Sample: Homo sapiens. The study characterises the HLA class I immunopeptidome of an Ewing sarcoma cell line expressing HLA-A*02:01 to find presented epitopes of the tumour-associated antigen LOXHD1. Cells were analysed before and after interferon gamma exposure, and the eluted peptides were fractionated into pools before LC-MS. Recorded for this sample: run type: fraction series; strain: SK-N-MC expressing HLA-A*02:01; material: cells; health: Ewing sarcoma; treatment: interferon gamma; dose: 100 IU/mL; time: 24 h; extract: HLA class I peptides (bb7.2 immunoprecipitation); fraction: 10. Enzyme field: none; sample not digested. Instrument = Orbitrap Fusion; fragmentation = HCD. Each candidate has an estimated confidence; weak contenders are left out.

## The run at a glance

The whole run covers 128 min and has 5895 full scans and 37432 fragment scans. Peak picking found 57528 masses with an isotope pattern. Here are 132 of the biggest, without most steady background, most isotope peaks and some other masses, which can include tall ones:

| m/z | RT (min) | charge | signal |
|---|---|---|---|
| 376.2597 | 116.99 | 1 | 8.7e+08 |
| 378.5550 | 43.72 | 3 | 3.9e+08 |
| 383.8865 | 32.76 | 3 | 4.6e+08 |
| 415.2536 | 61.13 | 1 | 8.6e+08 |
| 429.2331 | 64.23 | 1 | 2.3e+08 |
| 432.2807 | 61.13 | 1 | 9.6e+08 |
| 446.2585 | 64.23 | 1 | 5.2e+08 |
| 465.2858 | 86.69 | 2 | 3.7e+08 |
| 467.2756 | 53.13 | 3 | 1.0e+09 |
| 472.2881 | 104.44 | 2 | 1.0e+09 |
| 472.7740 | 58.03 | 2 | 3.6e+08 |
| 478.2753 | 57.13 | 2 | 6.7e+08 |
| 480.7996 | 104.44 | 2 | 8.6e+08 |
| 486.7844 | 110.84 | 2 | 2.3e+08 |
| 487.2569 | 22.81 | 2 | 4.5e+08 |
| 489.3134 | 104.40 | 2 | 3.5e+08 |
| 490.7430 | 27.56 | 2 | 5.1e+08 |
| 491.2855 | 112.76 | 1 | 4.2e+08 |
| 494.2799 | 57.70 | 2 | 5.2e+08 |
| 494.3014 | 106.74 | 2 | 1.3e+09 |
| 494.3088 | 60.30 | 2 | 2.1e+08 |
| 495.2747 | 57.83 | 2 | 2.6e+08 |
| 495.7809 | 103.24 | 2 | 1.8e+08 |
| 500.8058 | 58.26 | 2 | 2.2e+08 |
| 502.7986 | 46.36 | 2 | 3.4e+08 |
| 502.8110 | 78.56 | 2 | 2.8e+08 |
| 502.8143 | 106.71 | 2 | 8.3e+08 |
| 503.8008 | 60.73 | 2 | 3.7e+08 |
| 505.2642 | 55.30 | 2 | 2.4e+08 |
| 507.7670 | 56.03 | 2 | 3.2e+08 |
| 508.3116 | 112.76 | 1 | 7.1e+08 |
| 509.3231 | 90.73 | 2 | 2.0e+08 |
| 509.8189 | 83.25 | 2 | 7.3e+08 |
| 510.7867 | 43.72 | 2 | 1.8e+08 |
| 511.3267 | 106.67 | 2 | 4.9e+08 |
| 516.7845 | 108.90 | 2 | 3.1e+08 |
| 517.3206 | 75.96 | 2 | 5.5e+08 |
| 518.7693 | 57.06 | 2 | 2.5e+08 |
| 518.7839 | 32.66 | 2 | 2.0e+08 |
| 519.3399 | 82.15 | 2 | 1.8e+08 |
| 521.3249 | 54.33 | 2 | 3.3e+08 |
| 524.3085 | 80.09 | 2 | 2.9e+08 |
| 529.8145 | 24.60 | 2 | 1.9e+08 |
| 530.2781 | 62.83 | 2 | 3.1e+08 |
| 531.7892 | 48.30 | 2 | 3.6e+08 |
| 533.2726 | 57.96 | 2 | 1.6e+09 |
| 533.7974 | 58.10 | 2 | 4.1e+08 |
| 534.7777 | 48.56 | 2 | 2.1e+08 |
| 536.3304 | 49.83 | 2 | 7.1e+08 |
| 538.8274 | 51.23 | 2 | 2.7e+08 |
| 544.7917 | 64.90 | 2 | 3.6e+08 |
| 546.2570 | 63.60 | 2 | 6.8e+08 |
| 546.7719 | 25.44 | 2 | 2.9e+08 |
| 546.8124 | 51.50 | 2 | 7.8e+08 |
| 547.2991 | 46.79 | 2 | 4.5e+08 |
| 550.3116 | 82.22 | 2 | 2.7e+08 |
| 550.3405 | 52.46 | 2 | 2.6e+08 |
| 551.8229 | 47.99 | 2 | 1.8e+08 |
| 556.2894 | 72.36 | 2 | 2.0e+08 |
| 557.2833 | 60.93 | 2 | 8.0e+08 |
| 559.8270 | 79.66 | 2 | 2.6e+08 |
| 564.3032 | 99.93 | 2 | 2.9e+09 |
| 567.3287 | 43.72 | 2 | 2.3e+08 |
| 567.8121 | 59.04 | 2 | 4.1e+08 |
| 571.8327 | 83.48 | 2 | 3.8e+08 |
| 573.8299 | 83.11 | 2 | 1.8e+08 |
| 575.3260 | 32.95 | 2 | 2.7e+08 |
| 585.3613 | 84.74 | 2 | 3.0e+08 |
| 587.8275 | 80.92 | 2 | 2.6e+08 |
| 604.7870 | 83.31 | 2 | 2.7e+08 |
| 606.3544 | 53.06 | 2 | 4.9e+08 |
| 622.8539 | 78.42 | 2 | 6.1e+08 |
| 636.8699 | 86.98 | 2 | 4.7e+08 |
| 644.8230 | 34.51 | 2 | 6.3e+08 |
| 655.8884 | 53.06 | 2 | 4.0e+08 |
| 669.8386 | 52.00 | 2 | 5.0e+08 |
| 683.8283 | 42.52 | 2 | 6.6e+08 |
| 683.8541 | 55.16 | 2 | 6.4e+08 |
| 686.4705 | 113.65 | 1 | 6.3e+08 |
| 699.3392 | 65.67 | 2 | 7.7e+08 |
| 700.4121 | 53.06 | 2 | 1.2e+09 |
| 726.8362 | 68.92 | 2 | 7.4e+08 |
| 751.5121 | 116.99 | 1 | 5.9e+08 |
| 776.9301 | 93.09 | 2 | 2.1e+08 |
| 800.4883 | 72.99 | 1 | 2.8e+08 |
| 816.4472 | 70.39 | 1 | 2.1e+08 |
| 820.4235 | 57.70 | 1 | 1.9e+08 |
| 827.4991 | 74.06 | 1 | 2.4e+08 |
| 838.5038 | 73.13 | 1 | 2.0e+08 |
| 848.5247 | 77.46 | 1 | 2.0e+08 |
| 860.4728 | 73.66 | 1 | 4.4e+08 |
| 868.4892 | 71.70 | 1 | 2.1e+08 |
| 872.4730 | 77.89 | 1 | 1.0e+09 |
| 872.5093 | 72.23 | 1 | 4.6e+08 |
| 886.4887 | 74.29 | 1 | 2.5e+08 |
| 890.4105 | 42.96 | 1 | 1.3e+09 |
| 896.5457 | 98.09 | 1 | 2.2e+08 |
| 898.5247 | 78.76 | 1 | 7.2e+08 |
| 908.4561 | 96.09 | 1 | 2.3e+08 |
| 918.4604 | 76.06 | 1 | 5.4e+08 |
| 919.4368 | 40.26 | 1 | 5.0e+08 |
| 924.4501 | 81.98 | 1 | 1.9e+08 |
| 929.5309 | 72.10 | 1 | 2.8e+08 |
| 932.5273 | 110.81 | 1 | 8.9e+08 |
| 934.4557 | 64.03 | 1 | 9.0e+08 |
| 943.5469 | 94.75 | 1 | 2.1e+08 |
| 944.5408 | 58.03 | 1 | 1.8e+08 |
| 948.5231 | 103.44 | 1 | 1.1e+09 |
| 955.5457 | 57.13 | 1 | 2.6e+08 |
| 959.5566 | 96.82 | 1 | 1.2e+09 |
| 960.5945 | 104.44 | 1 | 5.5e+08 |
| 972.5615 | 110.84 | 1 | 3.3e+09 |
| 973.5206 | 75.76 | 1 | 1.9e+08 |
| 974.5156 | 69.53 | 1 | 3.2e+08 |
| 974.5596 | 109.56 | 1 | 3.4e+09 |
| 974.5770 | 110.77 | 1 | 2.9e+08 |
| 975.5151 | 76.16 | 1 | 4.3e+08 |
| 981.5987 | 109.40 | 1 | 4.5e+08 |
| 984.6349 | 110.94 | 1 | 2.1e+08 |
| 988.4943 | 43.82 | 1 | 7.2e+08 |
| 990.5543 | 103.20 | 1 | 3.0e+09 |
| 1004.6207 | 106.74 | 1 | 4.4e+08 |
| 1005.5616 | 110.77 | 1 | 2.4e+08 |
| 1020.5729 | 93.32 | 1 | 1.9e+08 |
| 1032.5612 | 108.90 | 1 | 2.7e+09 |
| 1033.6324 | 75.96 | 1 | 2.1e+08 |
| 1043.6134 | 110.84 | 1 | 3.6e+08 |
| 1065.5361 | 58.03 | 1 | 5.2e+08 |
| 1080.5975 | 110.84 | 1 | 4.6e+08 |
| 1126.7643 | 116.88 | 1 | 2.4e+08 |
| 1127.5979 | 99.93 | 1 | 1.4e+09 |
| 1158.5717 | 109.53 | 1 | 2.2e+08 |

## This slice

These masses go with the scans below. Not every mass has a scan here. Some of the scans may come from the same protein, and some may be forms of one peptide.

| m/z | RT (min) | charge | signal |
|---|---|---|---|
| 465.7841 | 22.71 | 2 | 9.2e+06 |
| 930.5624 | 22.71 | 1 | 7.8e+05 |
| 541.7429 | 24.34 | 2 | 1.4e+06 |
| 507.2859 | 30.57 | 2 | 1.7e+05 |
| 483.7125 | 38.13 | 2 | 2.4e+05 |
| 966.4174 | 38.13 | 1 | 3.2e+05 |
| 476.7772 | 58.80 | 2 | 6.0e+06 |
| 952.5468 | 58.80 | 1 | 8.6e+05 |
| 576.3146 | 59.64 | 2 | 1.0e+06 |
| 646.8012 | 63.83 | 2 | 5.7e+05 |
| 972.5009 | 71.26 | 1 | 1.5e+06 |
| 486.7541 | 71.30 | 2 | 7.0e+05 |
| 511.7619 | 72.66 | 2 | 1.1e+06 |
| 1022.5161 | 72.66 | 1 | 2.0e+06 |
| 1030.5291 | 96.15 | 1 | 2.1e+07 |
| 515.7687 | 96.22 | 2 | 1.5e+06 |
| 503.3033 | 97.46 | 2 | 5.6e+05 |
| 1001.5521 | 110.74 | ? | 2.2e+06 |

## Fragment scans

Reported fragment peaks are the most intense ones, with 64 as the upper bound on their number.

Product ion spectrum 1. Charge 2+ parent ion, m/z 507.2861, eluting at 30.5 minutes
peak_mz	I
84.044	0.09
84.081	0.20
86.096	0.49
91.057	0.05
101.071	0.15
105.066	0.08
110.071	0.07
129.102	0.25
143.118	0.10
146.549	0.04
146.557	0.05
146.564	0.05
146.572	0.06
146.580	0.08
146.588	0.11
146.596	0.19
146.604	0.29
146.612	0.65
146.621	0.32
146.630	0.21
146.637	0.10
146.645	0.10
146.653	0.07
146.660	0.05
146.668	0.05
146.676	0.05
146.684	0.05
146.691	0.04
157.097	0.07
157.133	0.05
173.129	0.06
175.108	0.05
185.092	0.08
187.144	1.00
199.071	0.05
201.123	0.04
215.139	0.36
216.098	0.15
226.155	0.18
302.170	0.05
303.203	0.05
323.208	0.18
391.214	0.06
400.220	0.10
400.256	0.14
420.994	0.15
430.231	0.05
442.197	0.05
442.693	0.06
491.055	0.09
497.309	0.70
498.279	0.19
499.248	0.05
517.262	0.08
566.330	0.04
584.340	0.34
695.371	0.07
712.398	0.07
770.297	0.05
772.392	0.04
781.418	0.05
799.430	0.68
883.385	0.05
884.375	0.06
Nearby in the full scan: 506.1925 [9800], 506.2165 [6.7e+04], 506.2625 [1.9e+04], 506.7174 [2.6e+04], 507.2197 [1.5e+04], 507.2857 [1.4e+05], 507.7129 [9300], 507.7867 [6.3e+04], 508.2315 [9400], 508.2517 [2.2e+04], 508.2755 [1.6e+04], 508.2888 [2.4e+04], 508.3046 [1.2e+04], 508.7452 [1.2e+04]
ID: TLSQSPPKGV - secure, 99%
From: Poly(rC)-binding protein 2 (PCBP2, Q15366)
Fragment matches: 84.04 immonium Q-NH3; 84.08 immonium K-NH3; 86.10 immonium L/I; 101.07 immonium Q; 157.10 y2-H2O; 173.13 int(LS-CO); 175.11 y2; 185.09 int(SP); 187.14 a2; 201.12 int(LS); 215.14 b2; 216.10 int(SQ); 226.16 int(PK); 302.17 b3; 303.20 y3; 323.21 int(PPK); 391.21 y8-H2O(2+); 400.22 y8(2+); 400.26 y4; 430.23 b4; 497.31 y5; 498.28 prec-H2O(2+); 499.25 b5-H2O; 517.26 b5; 566.33 y6-H2O; 584.34 y6; 695.37 y7-NH3; 712.40 y7; 781.42 y8-H2O; 799.43 y8

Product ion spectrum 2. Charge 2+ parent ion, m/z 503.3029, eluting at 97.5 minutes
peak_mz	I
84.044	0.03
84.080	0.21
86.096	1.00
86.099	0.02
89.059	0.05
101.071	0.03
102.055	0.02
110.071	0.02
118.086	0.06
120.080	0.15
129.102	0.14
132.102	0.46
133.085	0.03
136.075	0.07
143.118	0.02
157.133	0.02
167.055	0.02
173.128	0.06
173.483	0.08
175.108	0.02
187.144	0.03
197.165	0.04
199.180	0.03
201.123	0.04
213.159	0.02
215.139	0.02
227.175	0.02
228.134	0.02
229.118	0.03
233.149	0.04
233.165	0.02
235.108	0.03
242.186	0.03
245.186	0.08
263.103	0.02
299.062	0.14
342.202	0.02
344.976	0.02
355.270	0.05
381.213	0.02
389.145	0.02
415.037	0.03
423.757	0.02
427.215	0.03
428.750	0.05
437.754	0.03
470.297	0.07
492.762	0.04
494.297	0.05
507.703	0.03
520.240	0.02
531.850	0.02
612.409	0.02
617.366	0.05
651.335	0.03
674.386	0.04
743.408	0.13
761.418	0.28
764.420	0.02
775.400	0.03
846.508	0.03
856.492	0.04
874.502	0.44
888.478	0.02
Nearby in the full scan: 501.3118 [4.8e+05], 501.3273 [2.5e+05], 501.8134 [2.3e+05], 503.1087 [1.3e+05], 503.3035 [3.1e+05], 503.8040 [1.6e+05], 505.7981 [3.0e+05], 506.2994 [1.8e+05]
ID: unknown

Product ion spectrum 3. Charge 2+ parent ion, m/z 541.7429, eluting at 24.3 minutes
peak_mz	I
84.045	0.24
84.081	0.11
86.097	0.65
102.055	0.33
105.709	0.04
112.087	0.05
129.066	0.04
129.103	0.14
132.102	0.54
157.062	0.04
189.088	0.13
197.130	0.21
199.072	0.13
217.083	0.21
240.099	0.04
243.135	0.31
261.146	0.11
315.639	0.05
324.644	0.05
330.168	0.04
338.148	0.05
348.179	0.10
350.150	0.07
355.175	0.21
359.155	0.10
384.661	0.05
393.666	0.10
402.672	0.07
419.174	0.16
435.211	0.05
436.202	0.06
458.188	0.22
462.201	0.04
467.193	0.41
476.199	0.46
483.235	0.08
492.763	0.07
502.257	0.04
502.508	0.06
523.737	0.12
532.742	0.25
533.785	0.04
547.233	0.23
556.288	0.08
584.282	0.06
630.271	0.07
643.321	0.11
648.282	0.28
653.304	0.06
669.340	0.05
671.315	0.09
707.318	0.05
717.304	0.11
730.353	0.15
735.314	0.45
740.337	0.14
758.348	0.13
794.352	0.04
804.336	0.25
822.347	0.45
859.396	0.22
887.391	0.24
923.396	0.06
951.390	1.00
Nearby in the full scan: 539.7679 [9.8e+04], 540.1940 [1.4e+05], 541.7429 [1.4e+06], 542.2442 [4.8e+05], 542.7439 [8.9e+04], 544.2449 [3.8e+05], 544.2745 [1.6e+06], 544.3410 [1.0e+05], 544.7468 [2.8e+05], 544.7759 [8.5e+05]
ID: RM[+15.9949]DQTSSEI - secure, 99%
From: DNA-directed RNA polymerase III subunit RPC3 (POLR3C, Q9BUI4)
Fragment matches: 84.05 immonium E-H2O; 86.10 immonium L/I; 102.06 immonium E; 112.09 immonium R-NH3; 132.10 y1; 189.09 int(TS); 199.07 int(SE-H2O); 217.08 int(SE); 243.14 y2-H2O; 261.15 y2; 315.64 b5-H2O(2+); 324.64 b5(2+); 330.17 y3-H2O; 348.18 y3; 355.18 b3-CH4SO; 359.16 b6-H2O(2+); 402.67 b7-H2O(2+); 419.17 b3; 435.21 y4; 467.19 b8-H2O(2+); 476.20 b8(2+); 483.24 b4-CH4SO; 532.74 prec-H2O(2+); 547.23 b4; 584.28 b5-CH4SO; 630.27 b5-H2O; 648.28 b5; 671.32 b6-CH4SO; 707.32 a6; 717.30 b6-H2O; 735.31 b6; 758.35 b7-CH4SO; 794.35 a7; 804.34 b7-H2O; 822.35 b7; 887.39 b8-CH4SO; 923.40 a8; 951.39 b8

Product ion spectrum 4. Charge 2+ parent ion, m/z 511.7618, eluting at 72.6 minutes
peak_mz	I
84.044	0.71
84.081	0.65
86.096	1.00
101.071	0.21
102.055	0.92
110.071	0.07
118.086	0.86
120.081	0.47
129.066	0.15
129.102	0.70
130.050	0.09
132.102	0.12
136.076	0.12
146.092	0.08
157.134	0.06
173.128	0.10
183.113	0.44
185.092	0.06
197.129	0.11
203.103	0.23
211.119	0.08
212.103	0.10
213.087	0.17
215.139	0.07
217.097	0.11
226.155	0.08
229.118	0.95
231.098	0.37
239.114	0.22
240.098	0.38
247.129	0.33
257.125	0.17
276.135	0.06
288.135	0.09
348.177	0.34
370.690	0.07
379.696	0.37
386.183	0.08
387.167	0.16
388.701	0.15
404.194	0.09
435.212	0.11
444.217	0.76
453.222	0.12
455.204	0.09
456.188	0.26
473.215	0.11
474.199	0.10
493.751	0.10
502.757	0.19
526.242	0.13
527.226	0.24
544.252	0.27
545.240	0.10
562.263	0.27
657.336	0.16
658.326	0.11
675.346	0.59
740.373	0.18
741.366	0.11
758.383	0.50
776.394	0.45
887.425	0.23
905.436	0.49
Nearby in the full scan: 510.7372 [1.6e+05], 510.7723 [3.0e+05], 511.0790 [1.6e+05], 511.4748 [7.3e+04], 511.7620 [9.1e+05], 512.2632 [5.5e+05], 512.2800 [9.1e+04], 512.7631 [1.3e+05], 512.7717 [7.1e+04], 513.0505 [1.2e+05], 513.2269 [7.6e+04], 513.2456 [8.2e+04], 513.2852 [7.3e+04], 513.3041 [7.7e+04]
ID: QQFSALTEV - secure, 99%
From: COMM domain-containing protein 7 (COMMD7, Q86VX2)
Fragment matches: 84.04 immonium E-H2O; 86.10 immonium L/I; 101.07 a1; 102.06 immonium E; 118.09 y1; 120.08 immonium F; 197.13 int(LT-H2O); 203.10 int(TE-CO); 213.09 int(TE-H2O); 215.14 int(LT); 229.12 y2-H2O; 231.10 int(TE); 239.11 b2-H2O; 240.10 b2-NH3; 247.13 y2; 257.13 b2; 276.14 int(QF); 348.18 y3; 386.18 b3-H2O; 387.17 b3-NH3; 404.19 b3; 473.22 b4-H2O; 474.20 b4-NH3; 502.76 prec-H2O(2+); 544.25 b5-H2O; 545.24 b5-NH3; 562.26 b5; 657.34 b6-H2O; 658.33 b6-NH3; 675.35 b6; 758.38 b7-H2O; 776.39 b7; 887.43 b8-H2O; 905.44 b8

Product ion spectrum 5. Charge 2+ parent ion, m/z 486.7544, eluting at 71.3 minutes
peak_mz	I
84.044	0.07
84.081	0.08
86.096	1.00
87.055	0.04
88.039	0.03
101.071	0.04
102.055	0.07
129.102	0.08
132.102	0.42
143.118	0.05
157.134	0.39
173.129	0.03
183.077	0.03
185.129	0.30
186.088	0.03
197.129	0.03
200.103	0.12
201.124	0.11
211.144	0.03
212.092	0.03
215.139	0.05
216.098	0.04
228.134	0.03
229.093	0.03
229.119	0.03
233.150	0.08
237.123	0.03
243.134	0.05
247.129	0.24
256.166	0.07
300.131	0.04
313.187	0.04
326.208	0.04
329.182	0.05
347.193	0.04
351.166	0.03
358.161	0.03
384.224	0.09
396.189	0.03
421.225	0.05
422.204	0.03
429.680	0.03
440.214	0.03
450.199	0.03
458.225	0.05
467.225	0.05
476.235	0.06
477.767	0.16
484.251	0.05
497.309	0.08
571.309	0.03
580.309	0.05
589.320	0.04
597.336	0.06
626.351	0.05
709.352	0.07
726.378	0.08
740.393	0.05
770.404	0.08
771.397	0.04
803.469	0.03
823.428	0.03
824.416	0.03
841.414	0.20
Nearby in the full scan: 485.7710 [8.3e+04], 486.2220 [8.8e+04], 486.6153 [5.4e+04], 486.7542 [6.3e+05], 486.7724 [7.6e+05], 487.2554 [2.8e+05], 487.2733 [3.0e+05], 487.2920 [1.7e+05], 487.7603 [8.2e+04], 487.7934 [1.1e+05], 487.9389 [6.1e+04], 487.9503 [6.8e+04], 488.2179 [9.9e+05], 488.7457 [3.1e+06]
ID: ALANNLEDI - secure, 99%
From: Rabankyrin-5 (ANKFY1, Q9P2R3)
Fragment matches: 84.04 immonium E-H2O; 86.10 immonium L/I; 87.06 immonium N; 88.04 immonium D; 102.06 immonium E; 132.10 y1; 157.13 a2; 185.13 b2; 186.09 int(AN); 215.14 int(LE-CO); 228.13 int(NL); 229.09 int(NN); 229.12 y2-H2O; 243.13 int(LE); 247.13 y2; 256.17 b3; 300.13 int(ANN); 358.16 y3-H2O; 467.23 b5-NH3; 484.25 b5; 580.31 b6-NH3; 597.34 b6; 709.35 b7-NH3; 726.38 b7

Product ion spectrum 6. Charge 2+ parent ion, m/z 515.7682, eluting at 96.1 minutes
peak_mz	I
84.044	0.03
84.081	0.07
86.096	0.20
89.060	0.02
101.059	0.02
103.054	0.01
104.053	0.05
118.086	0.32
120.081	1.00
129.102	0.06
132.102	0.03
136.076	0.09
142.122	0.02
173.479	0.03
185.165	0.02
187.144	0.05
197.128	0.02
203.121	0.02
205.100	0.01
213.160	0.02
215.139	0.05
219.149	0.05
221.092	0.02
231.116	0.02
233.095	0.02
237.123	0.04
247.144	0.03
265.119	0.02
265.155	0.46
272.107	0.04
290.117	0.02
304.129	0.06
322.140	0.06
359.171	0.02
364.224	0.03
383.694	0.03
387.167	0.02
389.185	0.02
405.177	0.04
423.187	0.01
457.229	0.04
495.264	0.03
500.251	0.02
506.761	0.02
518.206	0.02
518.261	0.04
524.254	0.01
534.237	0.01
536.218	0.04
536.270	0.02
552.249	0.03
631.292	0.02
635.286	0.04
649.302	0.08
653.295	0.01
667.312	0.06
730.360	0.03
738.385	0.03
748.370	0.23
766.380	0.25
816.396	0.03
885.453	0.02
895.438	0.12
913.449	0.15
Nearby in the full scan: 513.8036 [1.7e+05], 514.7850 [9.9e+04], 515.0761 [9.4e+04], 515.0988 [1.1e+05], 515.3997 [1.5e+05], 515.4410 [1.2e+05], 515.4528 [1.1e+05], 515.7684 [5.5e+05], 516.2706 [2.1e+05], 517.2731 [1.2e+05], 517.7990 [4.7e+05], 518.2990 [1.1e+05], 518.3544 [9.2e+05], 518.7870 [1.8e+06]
ID: LTYGTMVFV - secure, 98%
From: Peroxisomal acyl-coenzyme A oxidase 1 (ACOX1, Q15067)
Fragment matches: 86.10 immonium L/I; 104.05 immonium M; 118.09 y1; 120.08 immonium F; 136.08 immonium Y; 187.14 a2; 197.13 b2-H2O; 203.12 int(MV-CO); 205.10 int(TM-CO); 215.14 b2; 221.09 int(YG); 231.12 int(MV); 233.10 int(TM); 237.12 int(TY-CO); 247.14 y2-H2O; 265.12 int(TY); 265.16 y2; 272.11 int(GTM-H2O); 290.12 int(GTM); 304.13 int(TYG-H2O); 322.14 int(TYG); 364.22 y3; 389.19 int(GTMV); 423.19 int(TYGT); 495.26 y4; 506.76 prec-H2O(2+); 518.26 b5-H2O; 536.27 b5; 649.30 b6-H2O; 667.31 b6; 738.39 a7; 748.37 b7-H2O; 766.38 b7; 816.40 y7; 885.45 a8; 895.44 b8-H2O; 913.45 b8

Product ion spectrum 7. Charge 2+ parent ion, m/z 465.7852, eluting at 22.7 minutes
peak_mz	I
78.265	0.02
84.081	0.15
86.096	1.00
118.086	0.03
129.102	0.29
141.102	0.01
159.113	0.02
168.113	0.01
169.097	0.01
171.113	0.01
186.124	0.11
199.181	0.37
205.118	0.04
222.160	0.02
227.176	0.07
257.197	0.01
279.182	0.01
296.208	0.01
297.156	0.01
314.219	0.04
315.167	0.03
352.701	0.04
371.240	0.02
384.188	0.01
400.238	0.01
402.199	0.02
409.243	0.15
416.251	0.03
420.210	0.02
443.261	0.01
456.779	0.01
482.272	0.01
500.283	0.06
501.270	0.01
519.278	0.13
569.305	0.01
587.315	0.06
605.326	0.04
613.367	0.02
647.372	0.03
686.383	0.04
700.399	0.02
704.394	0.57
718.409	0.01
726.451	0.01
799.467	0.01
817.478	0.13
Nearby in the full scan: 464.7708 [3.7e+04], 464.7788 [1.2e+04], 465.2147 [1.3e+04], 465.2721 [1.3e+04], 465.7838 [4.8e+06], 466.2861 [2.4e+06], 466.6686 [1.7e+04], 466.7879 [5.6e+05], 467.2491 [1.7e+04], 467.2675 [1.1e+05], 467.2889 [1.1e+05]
ID: IIGKKGESV - secure, 99%
From: Poly(rC)-binding protein 2 (PCBP2, Q15366) (or a close relative)
Fragment matches: 84.08 immonium K-NH3; 86.10 immonium L/I; 118.09 y1; 171.11 int(IG); 186.12 int(GK); 199.18 a2; 205.12 y2; 227.18 b2; 257.20 int(KK); 297.16 int(KGE-H2O); 314.22 int(GKK); 315.17 int(KGE); 352.70 y7(2+); 371.24 int(GKKG); 400.24 y8-H2O(2+); 402.20 int(KGES); 409.24 y8(2+); 443.26 int(KKGE); 456.78 prec-H2O(2+); 501.27 y5-H2O; 519.28 y5; 647.37 y6; 686.38 y7-H2O; 704.39 y7; 726.45 b7; 799.47 y8-H2O; 817.48 y8

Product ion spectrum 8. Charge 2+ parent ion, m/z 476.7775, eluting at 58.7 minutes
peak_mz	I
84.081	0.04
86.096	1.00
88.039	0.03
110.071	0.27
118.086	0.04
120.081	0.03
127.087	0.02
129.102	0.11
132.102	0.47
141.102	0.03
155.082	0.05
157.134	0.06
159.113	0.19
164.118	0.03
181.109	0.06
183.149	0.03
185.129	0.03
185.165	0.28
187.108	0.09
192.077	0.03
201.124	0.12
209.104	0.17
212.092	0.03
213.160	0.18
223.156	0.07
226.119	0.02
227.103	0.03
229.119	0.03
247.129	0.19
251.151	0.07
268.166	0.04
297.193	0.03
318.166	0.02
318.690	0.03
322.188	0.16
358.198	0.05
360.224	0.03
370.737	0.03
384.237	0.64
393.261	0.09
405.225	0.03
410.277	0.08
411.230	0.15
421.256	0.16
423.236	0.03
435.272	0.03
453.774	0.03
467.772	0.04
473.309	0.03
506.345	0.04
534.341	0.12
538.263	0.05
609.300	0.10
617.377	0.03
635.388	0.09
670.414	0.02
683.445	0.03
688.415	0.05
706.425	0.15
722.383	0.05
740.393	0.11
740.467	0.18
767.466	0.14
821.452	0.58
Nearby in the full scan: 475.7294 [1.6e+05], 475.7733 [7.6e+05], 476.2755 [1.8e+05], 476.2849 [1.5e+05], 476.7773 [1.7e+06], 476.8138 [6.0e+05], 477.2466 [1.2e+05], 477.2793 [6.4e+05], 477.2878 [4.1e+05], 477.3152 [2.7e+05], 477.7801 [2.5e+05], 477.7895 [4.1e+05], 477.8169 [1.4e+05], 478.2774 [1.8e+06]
ID: VLAHITADI - secure, 99%
From: Lysine-specific demethylase 5B (KDM5B, Q9UGL1)
Fragment matches: 86.10 immonium L/I; 88.04 immonium D; 110.07 immonium H; 132.10 y1; 157.13 int(LA-CO); 181.11 int(AH-CO); 185.13 int(LA); 185.17 a2; 209.10 int(AH); 213.16 b2; 223.16 int(HI-CO); 229.12 y2-H2O; 247.13 y2; 251.15 int(HI); 318.17 y3; 322.19 int(LAH); 393.26 a4; 411.23 b8(2+); 421.26 b4; 423.24 int(AHIT); 435.27 int(LAHI); 467.77 prec-H2O(2+); 506.35 a5; 534.34 b5; 617.38 b6-H2O; 635.39 b6; 688.42 b7-H2O; 706.43 b7; 722.38 y7-H2O; 740.39 y7; 821.45 b8
Another precursor seems to contribute: VLGPIINKV, 2+, precursor 476.81. Ions: 118.09 y1; 360.22 y3; 473.31 y4; 683.45 y6; 740.47 y7

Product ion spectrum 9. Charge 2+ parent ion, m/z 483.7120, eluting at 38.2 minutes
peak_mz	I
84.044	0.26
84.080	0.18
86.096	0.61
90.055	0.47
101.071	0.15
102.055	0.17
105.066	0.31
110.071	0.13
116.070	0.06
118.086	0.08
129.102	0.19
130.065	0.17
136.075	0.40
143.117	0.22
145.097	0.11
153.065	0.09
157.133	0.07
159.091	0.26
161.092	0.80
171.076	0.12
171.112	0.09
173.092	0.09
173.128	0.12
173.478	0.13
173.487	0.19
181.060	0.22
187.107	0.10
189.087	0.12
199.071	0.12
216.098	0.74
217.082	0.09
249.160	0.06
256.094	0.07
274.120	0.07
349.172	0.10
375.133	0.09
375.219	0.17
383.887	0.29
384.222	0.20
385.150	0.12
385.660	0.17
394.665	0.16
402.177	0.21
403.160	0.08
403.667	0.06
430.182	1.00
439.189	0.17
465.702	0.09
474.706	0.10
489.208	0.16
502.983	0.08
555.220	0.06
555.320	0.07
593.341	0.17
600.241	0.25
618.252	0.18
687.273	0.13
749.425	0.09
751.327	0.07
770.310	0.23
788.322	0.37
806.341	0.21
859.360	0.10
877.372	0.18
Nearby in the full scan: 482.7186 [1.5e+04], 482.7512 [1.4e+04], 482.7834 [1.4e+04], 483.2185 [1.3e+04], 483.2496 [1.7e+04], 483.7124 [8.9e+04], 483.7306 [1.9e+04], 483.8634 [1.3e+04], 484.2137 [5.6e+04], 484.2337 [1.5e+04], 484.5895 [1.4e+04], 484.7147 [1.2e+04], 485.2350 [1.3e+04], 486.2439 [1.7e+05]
ID: SQWSESTAA - secure, 99%
From: Discoidin domain-containing receptor 2 (DDR2, Q16832)
Fragment matches: 84.04 immonium E-H2O; 90.06 y1; 101.07 immonium Q; 102.06 immonium E; 159.09 immonium W; 161.09 y2; 199.07 b2-NH3; 216.10 b2; 349.17 y4; 385.15 b3-NH3; 402.18 b3; 403.16 int(WSE); 474.71 prec-H2O(2+); 489.21 b4; 600.24 b5-H2O; 618.25 b5; 687.27 b6-H2O; 751.33 y7; 788.32 b7-H2O; 806.34 b7; 859.36 b8-H2O; 877.37 b8

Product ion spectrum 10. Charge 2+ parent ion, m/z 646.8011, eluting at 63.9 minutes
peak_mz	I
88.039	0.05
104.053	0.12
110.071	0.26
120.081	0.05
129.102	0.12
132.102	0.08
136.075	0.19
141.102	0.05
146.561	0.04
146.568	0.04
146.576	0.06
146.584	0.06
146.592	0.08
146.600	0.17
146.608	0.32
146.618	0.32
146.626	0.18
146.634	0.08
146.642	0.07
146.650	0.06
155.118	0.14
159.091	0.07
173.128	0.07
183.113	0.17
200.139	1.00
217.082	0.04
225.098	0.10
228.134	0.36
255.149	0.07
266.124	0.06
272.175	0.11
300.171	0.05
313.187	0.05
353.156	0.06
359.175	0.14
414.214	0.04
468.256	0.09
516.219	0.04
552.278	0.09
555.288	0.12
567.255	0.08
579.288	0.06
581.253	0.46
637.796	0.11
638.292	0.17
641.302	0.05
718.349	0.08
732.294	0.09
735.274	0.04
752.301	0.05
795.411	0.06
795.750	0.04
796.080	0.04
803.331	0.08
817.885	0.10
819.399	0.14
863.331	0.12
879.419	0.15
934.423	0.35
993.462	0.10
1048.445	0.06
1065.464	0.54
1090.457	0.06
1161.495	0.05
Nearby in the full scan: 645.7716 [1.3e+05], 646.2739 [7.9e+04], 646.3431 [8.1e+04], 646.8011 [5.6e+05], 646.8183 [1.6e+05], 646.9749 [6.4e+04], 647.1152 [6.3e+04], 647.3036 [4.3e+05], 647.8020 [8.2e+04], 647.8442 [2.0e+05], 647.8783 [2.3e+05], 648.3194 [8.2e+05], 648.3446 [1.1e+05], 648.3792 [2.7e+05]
ID: NLMDTYSHQAL - secure, 99%
From: Histone lysine demethylase PHF8 (PHF8, Q9UPP1)
Fragment matches: 88.04 immonium D; 104.05 immonium M; 110.07 immonium H; 132.10 y1; 136.08 immonium Y; 200.14 a2; 217.08 int(DT); 225.10 int(SH); 228.13 b2; 266.12 int(HQ); 313.19 y3-H2O; 353.16 int(SHQ); 359.18 b3; 468.26 y4; 516.22 int(YSHQ); 555.29 y5; 581.25 b10(2+); 637.80 prec-H2O(2+); 638.29 prec-NH3(2+); 718.35 y6; 819.40 y7; 934.42 y8; 1048.45 y9-NH3; 1065.46 y9; 1090.46 b9; 1161.50 b10

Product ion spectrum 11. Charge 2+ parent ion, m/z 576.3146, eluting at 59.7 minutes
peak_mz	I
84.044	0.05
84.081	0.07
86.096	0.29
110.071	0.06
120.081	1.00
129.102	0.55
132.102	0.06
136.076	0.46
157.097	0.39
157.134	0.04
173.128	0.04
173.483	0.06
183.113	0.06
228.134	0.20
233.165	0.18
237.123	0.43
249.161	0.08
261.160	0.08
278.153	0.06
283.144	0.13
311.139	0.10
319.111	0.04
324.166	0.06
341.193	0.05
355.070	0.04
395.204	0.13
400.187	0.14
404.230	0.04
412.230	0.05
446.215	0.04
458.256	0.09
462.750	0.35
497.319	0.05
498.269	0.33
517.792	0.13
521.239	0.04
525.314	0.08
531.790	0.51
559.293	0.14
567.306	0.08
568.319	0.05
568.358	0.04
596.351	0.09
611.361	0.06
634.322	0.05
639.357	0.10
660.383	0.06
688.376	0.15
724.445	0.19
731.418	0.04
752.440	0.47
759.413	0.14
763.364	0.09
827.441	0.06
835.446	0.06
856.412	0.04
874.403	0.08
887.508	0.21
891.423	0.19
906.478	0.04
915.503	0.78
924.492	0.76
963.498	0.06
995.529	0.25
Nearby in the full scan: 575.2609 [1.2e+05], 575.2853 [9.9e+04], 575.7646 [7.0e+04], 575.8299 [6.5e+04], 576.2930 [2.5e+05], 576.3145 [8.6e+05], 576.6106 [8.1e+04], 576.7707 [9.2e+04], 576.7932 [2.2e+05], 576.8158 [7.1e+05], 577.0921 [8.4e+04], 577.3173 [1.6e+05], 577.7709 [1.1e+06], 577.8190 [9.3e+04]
ID: GVAPSRAIYFA - secure, 99%
From: Solute carrier family 25 member 36 (SLC25A36, Q96CQ1)
Fragment matches: 86.10 immonium L/I; 120.08 immonium F; 129.10 a2; 136.08 immonium Y; 157.10 b2; 228.13 b3; 237.12 y2; 283.14 int(YF-CO); 311.14 int(YF); 341.19 int(PSR); 400.19 y3; 412.23 int(APSR); 458.26 b9(2+); 462.75 y8(2+); 498.27 y9(2+); 525.31 int(PSRAI); 531.79 b10(2+); 567.31 prec-H2O(2+); 568.32 b6; 611.36 a7; 639.36 b7; 688.38 int(PSRAIY); 724.45 a8; 752.44 b8; 827.44 y7; 887.51 a9; 906.48 y8-H2O; 915.50 b9; 924.49 y8; 995.53 y9
Another precursor seems to contribute: FLQELNEKM, 2+, precursor 576.29. Ions: 261.16 b2; 278.15 y2; 521.24 y4; 634.32 y5; 763.36 y6; 891.42 y7

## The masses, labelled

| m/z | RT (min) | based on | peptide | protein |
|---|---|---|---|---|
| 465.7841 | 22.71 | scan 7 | IIGKKGESV | PCBP2 (or a close relative) |
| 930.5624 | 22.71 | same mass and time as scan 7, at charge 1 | IIGKKGESV | PCBP2 (or a close relative) |
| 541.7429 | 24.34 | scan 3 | RM[+15.9949]DQTSSEI | POLR3C |
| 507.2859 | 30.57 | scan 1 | TLSQSPPKGV | PCBP2 |
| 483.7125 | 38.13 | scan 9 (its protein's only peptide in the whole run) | SQWSESTAA | DDR2 (rests on one peptide) |
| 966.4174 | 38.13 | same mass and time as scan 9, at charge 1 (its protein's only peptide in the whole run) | SQWSESTAA | DDR2 (rests on one peptide) |
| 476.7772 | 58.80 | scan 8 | VLAHITADI | KDM5B |
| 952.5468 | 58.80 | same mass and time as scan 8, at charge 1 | VLAHITADI | KDM5B |
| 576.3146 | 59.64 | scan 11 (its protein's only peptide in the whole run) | GVAPSRAIYFA | SLC25A36 (rests on one peptide) |
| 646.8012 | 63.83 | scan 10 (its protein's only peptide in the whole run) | NLMDTYSHQAL | PHF8 (rests on one peptide) |
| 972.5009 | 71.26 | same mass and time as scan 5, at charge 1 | ALANNLEDI | ANKFY1 |
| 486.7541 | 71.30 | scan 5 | ALANNLEDI | ANKFY1 |
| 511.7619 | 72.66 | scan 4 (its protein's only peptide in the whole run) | QQFSALTEV | COMMD7 (rests on one peptide) |
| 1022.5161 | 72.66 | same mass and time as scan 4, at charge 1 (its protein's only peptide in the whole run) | QQFSALTEV | COMMD7 (rests on one peptide) |
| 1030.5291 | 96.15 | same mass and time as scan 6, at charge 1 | LTYGTMVFV | ACOX1 |
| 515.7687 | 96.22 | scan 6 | LTYGTMVFV | ACOX1 |
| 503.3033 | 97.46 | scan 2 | unknown | - |
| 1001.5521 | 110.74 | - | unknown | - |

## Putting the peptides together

- Scans 1 and 7: 2 peptides of Poly(rC)-binding protein 2 (PCBP2, Q15366). These scans cover residues 28-36 and 169-178 of its 365 residues. 1 of the peptides could also come from a close relative.